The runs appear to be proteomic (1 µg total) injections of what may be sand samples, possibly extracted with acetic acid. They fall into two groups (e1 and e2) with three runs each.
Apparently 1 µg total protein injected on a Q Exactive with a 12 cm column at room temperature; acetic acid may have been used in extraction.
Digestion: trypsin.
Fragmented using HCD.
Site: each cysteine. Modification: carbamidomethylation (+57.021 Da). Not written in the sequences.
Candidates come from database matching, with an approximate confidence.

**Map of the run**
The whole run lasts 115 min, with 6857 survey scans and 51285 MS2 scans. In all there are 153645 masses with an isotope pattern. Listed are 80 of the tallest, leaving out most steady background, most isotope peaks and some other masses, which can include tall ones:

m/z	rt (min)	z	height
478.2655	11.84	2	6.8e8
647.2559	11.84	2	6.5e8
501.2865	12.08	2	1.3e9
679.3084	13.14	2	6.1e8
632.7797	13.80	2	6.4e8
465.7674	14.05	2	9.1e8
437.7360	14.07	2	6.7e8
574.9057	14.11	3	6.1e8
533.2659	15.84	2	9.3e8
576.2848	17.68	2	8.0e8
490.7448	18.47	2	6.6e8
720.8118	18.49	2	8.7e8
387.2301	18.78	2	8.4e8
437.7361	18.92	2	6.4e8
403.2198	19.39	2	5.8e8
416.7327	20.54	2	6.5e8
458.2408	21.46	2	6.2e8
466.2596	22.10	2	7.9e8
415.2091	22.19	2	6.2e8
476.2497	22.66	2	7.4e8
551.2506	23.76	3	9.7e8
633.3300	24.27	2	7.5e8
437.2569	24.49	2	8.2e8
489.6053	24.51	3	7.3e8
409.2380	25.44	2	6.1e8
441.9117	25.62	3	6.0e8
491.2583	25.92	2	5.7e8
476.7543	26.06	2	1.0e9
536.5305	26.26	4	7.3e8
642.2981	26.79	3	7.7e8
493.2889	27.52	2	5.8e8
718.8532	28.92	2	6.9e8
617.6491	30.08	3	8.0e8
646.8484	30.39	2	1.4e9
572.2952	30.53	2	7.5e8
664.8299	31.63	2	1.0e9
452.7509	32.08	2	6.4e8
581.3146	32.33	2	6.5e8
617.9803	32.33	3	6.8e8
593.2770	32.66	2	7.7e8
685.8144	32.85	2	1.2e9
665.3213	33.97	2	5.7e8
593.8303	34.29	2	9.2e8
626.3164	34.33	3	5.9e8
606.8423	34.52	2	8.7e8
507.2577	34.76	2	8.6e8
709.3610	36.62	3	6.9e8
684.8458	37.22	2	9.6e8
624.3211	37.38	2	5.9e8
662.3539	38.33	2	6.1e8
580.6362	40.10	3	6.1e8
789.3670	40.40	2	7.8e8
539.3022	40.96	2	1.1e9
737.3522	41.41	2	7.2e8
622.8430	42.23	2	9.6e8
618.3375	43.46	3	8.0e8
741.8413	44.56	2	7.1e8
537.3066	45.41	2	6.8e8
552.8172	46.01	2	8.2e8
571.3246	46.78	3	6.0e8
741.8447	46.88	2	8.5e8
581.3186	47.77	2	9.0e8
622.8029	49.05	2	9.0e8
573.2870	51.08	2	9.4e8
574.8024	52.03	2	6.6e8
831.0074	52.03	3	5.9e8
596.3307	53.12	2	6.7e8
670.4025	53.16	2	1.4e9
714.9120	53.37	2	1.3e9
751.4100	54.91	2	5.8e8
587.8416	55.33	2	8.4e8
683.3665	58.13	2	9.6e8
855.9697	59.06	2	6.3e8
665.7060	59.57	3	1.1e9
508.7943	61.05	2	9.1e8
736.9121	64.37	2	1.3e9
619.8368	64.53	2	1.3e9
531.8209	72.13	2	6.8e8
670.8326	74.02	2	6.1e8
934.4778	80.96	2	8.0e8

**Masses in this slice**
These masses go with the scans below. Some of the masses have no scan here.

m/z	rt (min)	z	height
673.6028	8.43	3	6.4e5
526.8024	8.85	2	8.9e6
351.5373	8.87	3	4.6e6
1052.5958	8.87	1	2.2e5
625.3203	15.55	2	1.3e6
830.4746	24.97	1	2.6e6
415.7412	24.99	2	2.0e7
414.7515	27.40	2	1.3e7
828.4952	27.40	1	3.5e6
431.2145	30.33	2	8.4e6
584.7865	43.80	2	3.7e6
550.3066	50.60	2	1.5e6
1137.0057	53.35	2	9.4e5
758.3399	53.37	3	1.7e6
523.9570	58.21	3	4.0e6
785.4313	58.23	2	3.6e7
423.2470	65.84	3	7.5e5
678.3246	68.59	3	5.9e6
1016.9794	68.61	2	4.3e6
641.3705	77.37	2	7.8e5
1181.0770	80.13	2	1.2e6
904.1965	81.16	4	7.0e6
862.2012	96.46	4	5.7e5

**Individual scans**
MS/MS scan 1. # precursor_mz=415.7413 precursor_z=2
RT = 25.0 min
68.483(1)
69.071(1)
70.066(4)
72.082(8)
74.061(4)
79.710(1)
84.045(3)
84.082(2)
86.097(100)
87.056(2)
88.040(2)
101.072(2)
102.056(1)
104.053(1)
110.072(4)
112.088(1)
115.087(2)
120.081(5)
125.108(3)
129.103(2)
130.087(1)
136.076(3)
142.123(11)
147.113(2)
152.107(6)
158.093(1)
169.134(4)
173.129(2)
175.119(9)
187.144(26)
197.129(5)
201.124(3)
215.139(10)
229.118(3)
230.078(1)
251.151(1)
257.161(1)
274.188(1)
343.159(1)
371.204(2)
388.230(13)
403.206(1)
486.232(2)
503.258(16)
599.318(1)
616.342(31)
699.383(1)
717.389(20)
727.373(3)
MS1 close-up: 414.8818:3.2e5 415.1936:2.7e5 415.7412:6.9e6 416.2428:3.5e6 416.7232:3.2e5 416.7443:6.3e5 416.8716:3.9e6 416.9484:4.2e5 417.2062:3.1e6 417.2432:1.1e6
Call: LTLDNVR 0.99
Labelled peaks: 72.082 imm V; 74.061 imm T; 86.097 imm L/I; 87.056 imm N; 88.040 imm D; 112.088 imm R-NH3; 158.093 y1-NH3; 175.119 y1; 187.144 a2; 197.129 b2-H2O; 201.124 int LD-CO; 215.139 b2; 229.118 int LD; 230.078 int DN; 257.161 y2-NH3; 274.188 y2; 343.159 int LDN; 371.204 y3-NH3; 388.230 y3; 486.232 y4-NH3; 503.258 y4; 599.318 y5-NH3; 616.342 y5; 699.383 y6-H2O; 717.389 y6

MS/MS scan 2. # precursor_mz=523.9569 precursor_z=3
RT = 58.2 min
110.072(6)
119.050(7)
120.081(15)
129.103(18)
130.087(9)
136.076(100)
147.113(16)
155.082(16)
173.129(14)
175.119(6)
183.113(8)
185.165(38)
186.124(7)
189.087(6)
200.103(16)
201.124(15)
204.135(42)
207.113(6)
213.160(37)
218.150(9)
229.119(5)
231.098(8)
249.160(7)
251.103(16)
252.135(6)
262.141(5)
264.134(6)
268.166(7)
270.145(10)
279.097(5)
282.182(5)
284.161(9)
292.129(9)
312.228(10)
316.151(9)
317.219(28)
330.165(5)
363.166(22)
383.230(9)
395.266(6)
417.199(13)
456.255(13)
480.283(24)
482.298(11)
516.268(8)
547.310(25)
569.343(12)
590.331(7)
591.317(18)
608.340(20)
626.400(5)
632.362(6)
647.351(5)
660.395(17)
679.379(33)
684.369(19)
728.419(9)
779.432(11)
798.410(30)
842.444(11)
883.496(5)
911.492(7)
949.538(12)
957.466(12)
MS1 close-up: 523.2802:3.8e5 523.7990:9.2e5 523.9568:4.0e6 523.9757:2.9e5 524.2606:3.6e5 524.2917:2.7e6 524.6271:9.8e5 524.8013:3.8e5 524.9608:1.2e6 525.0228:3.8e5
Call: IVVTSLDYAQYIGK 0.99
Labelled peaks: 129.103 y1-H2O; 130.087 y1-NH3; 136.076 imm Y; 147.113 y1; 173.129 int VT-CO; 183.113 int VT-H2O; 185.165 a2; 186.124 y2-H2O; 189.087 int TS; 200.103 int AQ; 201.124 int VT; 204.135 y2; 213.160 b2; 229.119 int LD; 251.103 int DY-CO; 264.134 int QY-CO; 279.097 int DY; 292.129 int QY; 312.228 b3; 316.151 int SLD; 317.219 y3; 363.166 int YAQ; 395.266 b4-H2O; 417.199 int TSLD; 480.283 y4; 482.298 b5-H2O; 591.317 y5-NH3; 608.340 y5; 679.379 y6; 728.419 b7; 842.444 y7; 957.466 y8
Probable co-eluting peptide: RIEGLDNLITEVAK [z=3] - 218.150 y2; 456.255 b4; 547.310 y5; 569.343 b5; 660.395 y6; 684.369 b6; 798.410 b7; 911.492 b8

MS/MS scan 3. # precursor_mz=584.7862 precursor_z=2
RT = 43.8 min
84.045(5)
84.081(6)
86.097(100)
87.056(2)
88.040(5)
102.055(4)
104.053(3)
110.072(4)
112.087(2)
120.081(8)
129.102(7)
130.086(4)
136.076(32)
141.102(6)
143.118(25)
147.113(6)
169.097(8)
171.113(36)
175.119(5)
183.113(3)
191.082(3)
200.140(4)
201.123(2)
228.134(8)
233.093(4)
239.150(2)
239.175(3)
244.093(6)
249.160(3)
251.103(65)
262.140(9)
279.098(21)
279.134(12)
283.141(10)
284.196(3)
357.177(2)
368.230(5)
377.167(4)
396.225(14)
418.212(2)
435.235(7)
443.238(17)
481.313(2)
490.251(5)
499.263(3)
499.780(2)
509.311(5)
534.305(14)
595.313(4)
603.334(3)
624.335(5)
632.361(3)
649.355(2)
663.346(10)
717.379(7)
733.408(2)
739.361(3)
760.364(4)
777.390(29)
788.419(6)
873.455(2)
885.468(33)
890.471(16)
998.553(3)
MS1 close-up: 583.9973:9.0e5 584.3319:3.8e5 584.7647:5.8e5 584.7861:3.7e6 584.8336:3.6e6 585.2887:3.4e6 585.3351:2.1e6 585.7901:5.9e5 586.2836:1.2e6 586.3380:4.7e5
Call: DYLNEVRPY 0.99
Labelled peaks: 84.045 imm E-H2O; 86.097 imm L/I; 87.056 imm N; 88.040 a1; 102.055 imm E; 112.087 imm R-NH3; 136.076 imm Y; 200.140 int LN-CO; 228.134 int LN; 244.093 int NE; 251.103 a2; 279.098 b2; 279.134 y2; 357.177 int LNE; 418.212 y3-NH3; 435.235 y3; 499.263 int NEVR; 534.305 y4; 663.346 y5; 760.364 y6-NH3; 777.390 y6; 873.455 y7-NH3; 890.471 y7

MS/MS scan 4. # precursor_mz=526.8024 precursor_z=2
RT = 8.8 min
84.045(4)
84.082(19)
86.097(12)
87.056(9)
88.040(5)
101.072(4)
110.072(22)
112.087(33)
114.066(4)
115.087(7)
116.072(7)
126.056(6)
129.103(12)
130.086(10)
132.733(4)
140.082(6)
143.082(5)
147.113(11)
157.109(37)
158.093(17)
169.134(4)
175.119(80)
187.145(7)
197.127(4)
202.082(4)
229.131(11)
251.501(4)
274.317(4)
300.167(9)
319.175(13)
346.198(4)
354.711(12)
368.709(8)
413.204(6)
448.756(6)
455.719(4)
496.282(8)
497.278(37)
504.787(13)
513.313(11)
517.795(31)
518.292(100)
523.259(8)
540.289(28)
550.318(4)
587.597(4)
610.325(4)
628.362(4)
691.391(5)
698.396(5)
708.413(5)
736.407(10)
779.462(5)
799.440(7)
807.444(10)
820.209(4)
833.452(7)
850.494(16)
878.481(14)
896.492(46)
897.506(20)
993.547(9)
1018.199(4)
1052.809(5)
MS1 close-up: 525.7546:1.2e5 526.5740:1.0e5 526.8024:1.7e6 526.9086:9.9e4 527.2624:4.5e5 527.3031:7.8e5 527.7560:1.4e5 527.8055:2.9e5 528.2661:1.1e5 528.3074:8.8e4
Call: RPTANPVAAR 0.99
Labelled peaks: 87.056 imm N; 112.087 imm R-NH3; 115.087 int AA-CO; 143.082 int AA; 157.109 y1-H2O; 158.093 y1-NH3; 169.134 int PV-CO; 175.119 y1; 197.127 int PV; 229.131 y2-NH3; 300.167 y3-NH3; 319.175 b6++; 368.709 b7++; 448.756 y9++; 496.282 y5-NH3; 513.313 y5; 517.795 prec-H2O++; 518.292 prec-NH3++; 523.259 b5-NH3; 540.289 b5; 610.325 y6-NH3; 698.396 y7; 708.413 a7; 736.407 b7; 799.440 y8; 807.444 b8; 850.494 a9; 878.481 b9; 896.492 y9

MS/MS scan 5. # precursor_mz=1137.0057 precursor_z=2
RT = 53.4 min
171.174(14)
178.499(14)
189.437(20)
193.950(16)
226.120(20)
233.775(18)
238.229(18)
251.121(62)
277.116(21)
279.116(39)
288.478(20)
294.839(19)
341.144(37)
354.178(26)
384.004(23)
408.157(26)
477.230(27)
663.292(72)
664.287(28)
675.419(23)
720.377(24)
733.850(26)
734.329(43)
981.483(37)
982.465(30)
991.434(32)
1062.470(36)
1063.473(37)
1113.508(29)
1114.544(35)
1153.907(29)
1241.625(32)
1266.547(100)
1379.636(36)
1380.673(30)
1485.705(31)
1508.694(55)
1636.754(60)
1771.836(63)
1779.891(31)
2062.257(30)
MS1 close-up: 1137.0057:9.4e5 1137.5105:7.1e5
Call: MFEQTGAELGFAEQAGEDSQK 0.99
Labelled peaks: 251.121 a2; 277.116 int FE; 279.116 b2; 408.157 b3; 477.230 y4; 663.292 y6; 734.329 y7; 991.434 y9; 1062.470 y10; 1063.473 y10 isotope; 1266.547 y12; 1379.636 y13; 1508.694 y14; 1636.754 y16

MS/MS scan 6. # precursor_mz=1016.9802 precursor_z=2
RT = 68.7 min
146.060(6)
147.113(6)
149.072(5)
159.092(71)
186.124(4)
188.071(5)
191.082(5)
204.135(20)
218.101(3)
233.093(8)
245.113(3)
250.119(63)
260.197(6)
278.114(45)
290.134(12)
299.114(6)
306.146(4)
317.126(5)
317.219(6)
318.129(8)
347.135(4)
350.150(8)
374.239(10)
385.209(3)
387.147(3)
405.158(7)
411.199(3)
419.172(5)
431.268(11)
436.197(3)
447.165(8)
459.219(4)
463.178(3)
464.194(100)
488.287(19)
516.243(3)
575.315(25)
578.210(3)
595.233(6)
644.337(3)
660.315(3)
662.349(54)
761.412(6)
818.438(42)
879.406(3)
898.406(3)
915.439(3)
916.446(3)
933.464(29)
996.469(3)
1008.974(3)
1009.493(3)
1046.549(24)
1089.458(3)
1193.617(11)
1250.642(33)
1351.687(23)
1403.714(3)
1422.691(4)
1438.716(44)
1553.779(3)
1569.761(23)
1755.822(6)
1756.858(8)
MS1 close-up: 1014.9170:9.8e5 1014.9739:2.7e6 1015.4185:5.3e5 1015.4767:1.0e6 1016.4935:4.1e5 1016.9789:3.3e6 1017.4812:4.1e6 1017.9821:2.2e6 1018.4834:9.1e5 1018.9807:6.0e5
Call: NYWMSTGFLDGVSSGGGIGK 0.99
Labelled peaks: 147.113 y1; 159.092 imm W; 186.124 y2-H2O; 204.135 y2; 250.119 a2; 278.114 b2; 290.134 int WM-CO; 306.146 int TGF; 317.219 y3; 318.129 int WM; 350.150 int YW; 374.239 y4; 385.209 int LDGV; 387.147 int WMS-H2O; 405.158 int WMS; 436.197 a3; 447.165 b3-NH3; 464.194 b3; 488.287 y6; 575.315 y7; 578.210 b4-NH3; 595.233 b4; 644.337 y8-H2O; 662.349 y8; 761.412 y9; 818.438 y10; 916.446 y11-NH3; 933.464 y11; 1046.549 y12; 1193.617 y13; 1250.642 y14; 1351.687 y15; 1438.716 y16; 1569.761 y17

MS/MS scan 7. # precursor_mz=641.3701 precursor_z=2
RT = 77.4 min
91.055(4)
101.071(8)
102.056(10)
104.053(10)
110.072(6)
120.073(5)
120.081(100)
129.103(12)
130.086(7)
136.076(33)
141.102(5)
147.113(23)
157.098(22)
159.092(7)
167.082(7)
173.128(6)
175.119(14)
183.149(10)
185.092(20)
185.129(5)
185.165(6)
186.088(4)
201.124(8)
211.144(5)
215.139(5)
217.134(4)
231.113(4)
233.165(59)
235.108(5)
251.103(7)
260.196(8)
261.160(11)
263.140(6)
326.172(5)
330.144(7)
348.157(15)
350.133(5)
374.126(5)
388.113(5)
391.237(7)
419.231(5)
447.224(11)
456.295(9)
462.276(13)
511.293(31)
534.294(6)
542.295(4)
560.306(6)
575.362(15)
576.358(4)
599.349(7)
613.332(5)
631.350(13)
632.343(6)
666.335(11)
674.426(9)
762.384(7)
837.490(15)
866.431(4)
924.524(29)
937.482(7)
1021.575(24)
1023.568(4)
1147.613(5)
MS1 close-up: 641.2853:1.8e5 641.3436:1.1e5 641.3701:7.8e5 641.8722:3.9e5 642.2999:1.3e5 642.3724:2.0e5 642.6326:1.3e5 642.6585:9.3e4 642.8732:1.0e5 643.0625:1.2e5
Call: LFPSYVLAMLK 0.99
Labelled peaks: 104.053 imm M; 120.081 imm F; 129.103 y1-H2O; 130.086 y1-NH3; 136.076 imm Y; 147.113 y1; 157.098 int PS-CO; 167.082 int PS-H2O; 185.092 int PS; 185.129 int LA; 233.165 a2; 251.103 int SY; 260.196 y2; 261.160 b2; 263.140 int YV; 330.144 int PSY-H2O; 348.157 int PSY; 391.237 y3; 447.224 int PSYV; 462.276 y4; 511.293 y9++; 560.306 int PSYVL; 575.362 y5; 631.350 int PSYVLA; 674.426 y6; 837.490 y7; 924.524 y8; 1021.575 y9

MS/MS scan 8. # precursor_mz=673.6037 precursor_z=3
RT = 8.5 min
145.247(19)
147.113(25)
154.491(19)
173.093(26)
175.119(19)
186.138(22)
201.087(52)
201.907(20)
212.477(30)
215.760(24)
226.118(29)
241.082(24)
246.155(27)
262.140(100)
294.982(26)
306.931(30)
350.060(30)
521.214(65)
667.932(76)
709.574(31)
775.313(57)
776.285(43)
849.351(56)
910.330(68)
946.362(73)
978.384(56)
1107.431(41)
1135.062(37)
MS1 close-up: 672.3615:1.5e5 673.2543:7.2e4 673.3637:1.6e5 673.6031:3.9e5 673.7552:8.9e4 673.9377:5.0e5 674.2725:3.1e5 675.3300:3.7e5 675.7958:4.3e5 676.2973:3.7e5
Call: KADESEDHEEAEEEEDK 0.90
Labelled peaks: 147.113 y1; 173.093 int EA-CO; 201.087 int EA; 262.140 y2; 521.214 b9++; 667.932 prec-NH3+++; 775.313 b7; 849.351 y7; 910.330 y15++; 978.384 y8; 1107.431 y9

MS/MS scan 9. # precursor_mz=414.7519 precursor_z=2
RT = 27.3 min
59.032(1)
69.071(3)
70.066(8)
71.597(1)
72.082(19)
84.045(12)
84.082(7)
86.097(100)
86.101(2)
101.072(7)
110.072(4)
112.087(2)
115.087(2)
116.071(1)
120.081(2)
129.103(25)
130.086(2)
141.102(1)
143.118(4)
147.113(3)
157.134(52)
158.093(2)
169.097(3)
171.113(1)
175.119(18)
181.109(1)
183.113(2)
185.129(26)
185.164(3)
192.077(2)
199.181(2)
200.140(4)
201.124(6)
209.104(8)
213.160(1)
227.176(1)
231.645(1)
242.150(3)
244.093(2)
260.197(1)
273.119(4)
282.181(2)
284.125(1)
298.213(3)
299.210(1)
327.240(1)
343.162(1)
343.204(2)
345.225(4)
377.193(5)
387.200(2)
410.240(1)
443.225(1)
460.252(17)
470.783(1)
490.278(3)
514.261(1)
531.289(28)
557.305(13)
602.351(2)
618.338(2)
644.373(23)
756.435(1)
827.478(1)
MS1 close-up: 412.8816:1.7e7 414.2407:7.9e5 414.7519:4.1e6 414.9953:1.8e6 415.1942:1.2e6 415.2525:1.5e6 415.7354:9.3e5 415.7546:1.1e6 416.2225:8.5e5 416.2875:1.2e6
Call: AIIAGIDR 0.95
Labelled peaks: 86.097 imm L/I; 112.087 imm R-NH3; 143.118 int GI-CO; 157.134 a2; 158.093 y1-NH3; 171.113 int GI; 175.119 y1; 185.129 b2; 199.181 int II-CO; 227.176 int II; 242.150 int IAG; 273.119 y2-NH3; 298.213 b3; 443.225 y4-NH3; 460.252 y4; 514.261 y5-NH3; 531.289 y5; 644.373 y6

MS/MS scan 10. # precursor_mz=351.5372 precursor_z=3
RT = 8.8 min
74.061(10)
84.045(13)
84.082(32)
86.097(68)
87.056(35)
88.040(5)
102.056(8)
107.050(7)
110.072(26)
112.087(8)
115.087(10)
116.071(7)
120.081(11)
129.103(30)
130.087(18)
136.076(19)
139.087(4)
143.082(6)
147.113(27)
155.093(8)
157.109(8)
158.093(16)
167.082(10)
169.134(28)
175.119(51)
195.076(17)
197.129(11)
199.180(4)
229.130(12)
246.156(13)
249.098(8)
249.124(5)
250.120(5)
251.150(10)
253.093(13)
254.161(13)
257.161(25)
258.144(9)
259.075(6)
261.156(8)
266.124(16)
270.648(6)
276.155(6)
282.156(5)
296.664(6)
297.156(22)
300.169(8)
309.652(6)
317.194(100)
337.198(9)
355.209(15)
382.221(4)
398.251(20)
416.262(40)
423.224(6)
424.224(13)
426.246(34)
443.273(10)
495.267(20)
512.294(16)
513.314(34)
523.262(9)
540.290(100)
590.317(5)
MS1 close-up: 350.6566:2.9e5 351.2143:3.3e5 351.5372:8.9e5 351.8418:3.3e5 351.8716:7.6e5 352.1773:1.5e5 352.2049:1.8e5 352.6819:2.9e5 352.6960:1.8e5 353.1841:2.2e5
The same neutral mass as scan 4, at another charge and at about the same time. Shared peaks include that scan's b5, y1 and y5.
Call: RPTANPVAAR 0.99
Labelled peaks: 74.061 imm T; 87.056 imm N; 112.087 imm R-NH3; 115.087 int AA-CO; 143.082 int AA; 157.109 y1-H2O; 158.093 y1-NH3; 169.134 int PV-CO; 175.119 y1; 197.129 int PV; 229.130 y2-NH3; 246.156 y2; 254.161 b2; 257.161 y5++; 270.648 b5++; 300.169 y3-NH3; 317.194 y3; 337.198 b3-H2O; 355.209 b3; 398.251 y4-H2O; 416.262 y4; 426.246 b4; 512.294 a5; 513.314 y5; 523.262 b5-NH3; 540.290 b5

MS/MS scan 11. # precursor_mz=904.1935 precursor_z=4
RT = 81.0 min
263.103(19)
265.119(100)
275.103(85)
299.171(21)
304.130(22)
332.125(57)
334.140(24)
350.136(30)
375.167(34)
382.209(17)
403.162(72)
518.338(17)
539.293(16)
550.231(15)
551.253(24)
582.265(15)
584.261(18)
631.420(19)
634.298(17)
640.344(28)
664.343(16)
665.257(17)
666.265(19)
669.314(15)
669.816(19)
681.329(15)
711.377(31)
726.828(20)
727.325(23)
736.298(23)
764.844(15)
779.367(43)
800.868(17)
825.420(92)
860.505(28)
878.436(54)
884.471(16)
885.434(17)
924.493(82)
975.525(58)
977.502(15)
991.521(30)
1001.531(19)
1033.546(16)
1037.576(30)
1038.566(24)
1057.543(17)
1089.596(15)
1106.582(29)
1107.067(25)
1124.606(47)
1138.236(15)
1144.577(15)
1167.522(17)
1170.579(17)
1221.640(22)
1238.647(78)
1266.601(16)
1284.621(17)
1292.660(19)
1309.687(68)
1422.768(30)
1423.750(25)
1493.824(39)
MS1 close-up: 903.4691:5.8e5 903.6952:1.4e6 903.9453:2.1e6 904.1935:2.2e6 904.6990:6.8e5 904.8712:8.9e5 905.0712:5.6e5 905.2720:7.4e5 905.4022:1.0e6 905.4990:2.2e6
Call: EYGAFDAVVSEHWSQGGAGAVALANSLVNATTGHPK isolated at M+2 0.60; else EYGAFDAVVSEHWSQ(deam)GGAGAVALANSLVNATTGHPK isolated at M+1 0.30
Labelled peaks (top candidate): 263.103 int FD; 265.119 a2; 275.103 b2-H2O; 299.171 int LAN; 332.125 b3-H2O; 334.140 int AFD; 350.136 b3; 403.162 b4-H2O; 539.293 y5; 550.231 b5-H2O; 640.344 y6; 665.257 b6-H2O; 666.265 b6-H2O isotope; 711.377 y7; 736.298 b7-H2O; 825.420 y8; 924.493 y9; 1037.576 y10; 1106.582 y11-H2O; 1124.606 y11; 1238.647 y12; 1292.660 y13-NH3; 1309.687 y13; 1422.768 y14; 1493.824 y15

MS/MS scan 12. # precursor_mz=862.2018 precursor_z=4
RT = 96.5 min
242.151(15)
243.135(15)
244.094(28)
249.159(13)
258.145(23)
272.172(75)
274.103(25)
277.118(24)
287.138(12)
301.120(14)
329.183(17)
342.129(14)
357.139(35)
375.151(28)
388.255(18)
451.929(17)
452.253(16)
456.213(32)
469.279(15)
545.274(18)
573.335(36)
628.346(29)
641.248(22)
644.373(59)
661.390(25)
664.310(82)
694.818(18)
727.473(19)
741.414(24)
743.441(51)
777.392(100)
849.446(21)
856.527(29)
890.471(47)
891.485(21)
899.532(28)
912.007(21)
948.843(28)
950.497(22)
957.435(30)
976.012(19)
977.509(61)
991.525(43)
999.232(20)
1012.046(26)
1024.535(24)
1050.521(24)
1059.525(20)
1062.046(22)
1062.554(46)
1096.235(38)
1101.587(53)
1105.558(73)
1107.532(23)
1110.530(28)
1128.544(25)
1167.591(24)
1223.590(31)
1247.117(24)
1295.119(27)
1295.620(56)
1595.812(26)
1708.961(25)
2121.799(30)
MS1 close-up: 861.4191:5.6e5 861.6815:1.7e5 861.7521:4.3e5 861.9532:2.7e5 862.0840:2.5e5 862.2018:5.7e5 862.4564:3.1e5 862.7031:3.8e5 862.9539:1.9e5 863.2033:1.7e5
Call: SADTVEGIAHELVTAELIDCHDLVIVAANLQK isolated at M+1 0.90
Labelled peaks: 242.151 int GIA; 243.135 y4-NH3++; 258.145 y2-NH3; 274.103 b3; 357.139 b4-H2O; 375.151 b4; 388.255 y3; 456.213 b5-H2O; 573.335 y5; 644.373 y6; 743.441 y7; 856.527 y8; 976.012 y17++; 1096.235 y30+++; 1223.590 b12; 1295.119 b24++; 1295.620 b24++ isotope; 1595.812 y14

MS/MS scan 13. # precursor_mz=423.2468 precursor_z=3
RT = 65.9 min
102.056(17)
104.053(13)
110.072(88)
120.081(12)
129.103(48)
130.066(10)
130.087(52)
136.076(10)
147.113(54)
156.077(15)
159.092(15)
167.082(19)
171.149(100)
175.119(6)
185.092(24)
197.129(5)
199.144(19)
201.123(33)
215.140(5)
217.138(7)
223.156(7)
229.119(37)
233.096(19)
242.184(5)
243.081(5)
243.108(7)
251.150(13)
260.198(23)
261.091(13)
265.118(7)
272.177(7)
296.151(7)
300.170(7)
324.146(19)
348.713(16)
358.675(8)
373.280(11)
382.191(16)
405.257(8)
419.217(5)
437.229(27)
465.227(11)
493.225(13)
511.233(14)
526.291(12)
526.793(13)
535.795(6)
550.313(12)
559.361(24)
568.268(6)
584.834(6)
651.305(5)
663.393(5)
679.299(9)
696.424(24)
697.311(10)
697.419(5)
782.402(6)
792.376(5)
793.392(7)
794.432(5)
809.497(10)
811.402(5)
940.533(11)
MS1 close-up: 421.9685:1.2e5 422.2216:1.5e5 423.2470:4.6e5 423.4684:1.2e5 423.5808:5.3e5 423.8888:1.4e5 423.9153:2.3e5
Call: VVEMLHWLLK 0.99
Labelled peaks: 102.056 imm E; 104.053 imm M; 110.072 imm H; 129.103 y1-H2O; 130.087 y1-NH3; 147.113 y1; 159.092 imm W; 171.149 a2; 199.144 b2; 201.123 int VE-CO; 223.156 int LH-CO; 229.119 int VE; 233.096 int EM-CO; 242.184 y2-H2O; 243.081 int EM-H2O; 251.150 int LH; 260.198 y2; 261.091 int EM; 272.177 int WL-CO; 296.151 int HW-CO; 300.170 int WL; 324.146 int HW; 348.713 y5++; 373.280 y3; 382.191 int MLH; 405.257 y6++; 437.229 int LHW; 511.233 int EMLH; 526.291 y8-H2O++; 526.793 y8-NH3++; 550.313 int LHWL; 559.361 y4; 568.268 int MLHW; 584.834 y9++; 696.424 y5; 809.497 y6; 940.533 y7

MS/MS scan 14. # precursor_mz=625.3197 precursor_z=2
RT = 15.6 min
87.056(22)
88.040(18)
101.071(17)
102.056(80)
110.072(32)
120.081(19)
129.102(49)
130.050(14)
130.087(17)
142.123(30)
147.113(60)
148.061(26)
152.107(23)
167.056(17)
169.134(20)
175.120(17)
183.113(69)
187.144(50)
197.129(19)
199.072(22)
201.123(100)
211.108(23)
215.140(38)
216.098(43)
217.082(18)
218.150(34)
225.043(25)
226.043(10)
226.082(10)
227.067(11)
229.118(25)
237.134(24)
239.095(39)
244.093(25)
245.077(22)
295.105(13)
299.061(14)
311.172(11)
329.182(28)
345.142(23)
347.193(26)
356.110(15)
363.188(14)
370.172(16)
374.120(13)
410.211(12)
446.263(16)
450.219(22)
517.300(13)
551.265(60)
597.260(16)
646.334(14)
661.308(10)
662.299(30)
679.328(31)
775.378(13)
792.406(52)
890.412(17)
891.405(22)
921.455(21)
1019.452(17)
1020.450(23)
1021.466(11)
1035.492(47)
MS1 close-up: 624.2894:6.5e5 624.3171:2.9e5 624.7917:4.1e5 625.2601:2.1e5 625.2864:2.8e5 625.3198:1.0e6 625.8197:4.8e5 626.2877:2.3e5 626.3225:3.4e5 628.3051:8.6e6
Call: LTNELQTSSEK 0.99
Labelled peaks: 87.056 imm N; 101.071 imm Q; 102.056 imm E; 129.102 y1-H2O; 130.087 y1-NH3; 147.113 y1; 187.144 a2; 197.129 b2-H2O; 215.140 b2; 311.172 b3-H2O; 329.182 b3; 345.142 int TNE; 363.188 y3; 450.219 y4; 551.265 y5; 661.308 y6-H2O; 662.299 y6-NH3; 679.328 y6; 775.378 y7-NH3; 792.406 y7; 921.455 y8; 1035.492 y9
Probable co-eluting peptide: EVEDEEAVEAK [z=2] - 218.150 y2; 229.118 b2; 347.193 y3; 446.263 y4; 517.300 y5; 890.412 y8; 1019.452 y9

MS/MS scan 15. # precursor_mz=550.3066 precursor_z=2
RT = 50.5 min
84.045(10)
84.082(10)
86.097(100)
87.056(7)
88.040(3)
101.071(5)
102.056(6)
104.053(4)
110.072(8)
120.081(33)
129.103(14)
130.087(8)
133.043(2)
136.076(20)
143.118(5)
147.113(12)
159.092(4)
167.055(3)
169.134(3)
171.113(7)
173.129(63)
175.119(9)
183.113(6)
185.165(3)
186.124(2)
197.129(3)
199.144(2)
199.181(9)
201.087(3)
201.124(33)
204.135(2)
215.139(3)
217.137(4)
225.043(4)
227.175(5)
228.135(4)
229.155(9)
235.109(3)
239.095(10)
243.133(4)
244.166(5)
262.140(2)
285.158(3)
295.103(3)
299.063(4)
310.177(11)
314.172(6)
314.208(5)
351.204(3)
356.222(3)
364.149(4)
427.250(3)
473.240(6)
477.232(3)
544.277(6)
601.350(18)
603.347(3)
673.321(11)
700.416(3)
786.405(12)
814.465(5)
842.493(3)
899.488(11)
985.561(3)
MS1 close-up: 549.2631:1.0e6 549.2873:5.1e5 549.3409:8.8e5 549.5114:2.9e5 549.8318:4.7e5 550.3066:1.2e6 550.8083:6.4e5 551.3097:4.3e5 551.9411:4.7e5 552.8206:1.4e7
Call: SLLLEAYYK 0.99
Labelled peaks: 84.045 imm E-H2O; 84.082 imm K-NH3; 86.097 imm L/I; 102.056 imm E; 129.103 y1-H2O; 130.087 y1-NH3; 136.076 imm Y; 147.113 y1; 173.129 a2; 183.113 b2-H2O; 199.181 int LL-CO; 201.087 int EA; 201.124 b2; 215.139 int LE-CO; 227.175 int LL; 235.109 int AY; 243.133 int LE; 310.177 y2; 314.172 int LEA; 314.208 b3; 356.222 int LLE; 364.149 int EAY; 473.240 y3; 477.232 int LEAY; 544.277 y4; 673.321 y5; 786.405 y6; 899.488 y7

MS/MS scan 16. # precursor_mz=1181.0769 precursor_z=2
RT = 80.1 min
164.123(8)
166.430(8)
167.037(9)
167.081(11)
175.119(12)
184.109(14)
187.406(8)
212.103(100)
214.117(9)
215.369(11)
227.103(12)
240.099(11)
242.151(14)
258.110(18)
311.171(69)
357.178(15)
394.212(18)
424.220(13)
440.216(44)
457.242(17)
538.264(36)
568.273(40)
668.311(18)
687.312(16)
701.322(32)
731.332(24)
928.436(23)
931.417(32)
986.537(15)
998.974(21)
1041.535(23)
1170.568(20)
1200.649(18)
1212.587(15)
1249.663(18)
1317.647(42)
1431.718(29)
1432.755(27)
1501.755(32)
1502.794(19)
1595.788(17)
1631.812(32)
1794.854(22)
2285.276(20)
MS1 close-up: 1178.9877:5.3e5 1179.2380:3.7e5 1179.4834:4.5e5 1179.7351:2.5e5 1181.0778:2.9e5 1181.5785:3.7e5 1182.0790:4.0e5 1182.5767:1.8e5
Call: PNVEQYEAIFELNLYNNYK 0.99
Labelled peaks: 184.109 a2; 212.103 b2; 214.117 int NV; 240.099 int EQ-H2O; 258.110 int EQ; 311.171 b3; 357.178 int VEQ; 424.220 y3; 440.216 b4; 538.264 y4; 568.273 b5; 701.322 y5; 731.332 b6; 928.436 y7; 931.417 b8; 1041.535 y8; 1170.568 y9; 1317.647 y10; 1501.755 y12

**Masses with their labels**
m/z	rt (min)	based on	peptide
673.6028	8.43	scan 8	KADESEDHEEAEEEEDK
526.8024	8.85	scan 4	RPTANPVAAR
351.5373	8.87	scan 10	RPTANPVAAR
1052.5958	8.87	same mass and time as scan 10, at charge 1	RPTANPVAAR
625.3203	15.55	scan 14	LTNELQTSSEK
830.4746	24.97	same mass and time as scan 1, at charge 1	LTLDNVR
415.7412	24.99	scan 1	LTLDNVR
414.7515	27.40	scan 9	AIIAGIDR
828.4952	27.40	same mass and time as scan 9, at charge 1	AIIAGIDR
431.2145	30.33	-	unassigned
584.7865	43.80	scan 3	DYLNEVRPY
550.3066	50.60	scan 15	SLLLEAYYK
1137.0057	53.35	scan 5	MFEQTGAELGFAEQAGEDSQK
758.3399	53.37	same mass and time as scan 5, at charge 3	MFEQTGAELGFAEQAGEDSQK
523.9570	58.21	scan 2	IVVTSLDYAQYIGK
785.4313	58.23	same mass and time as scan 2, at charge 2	IVVTSLDYAQYIGK
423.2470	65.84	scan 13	VVEMLHWLLK
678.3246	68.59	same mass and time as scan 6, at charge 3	NYWMSTGFLDGVSSGGGIGK
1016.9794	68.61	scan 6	NYWMSTGFLDGVSSGGGIGK
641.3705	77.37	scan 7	LFPSYVLAMLK
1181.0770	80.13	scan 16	PNVEQYEAIFELNLYNNYK
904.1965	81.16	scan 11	EYGAFDAVVSEHWSQGGAGAVALANSLVNATTGHPK isolated at M+2 (uncertain)
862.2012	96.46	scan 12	SADTVEGIAHELVTAELIDCHDLVIVAANLQK isolated at M+1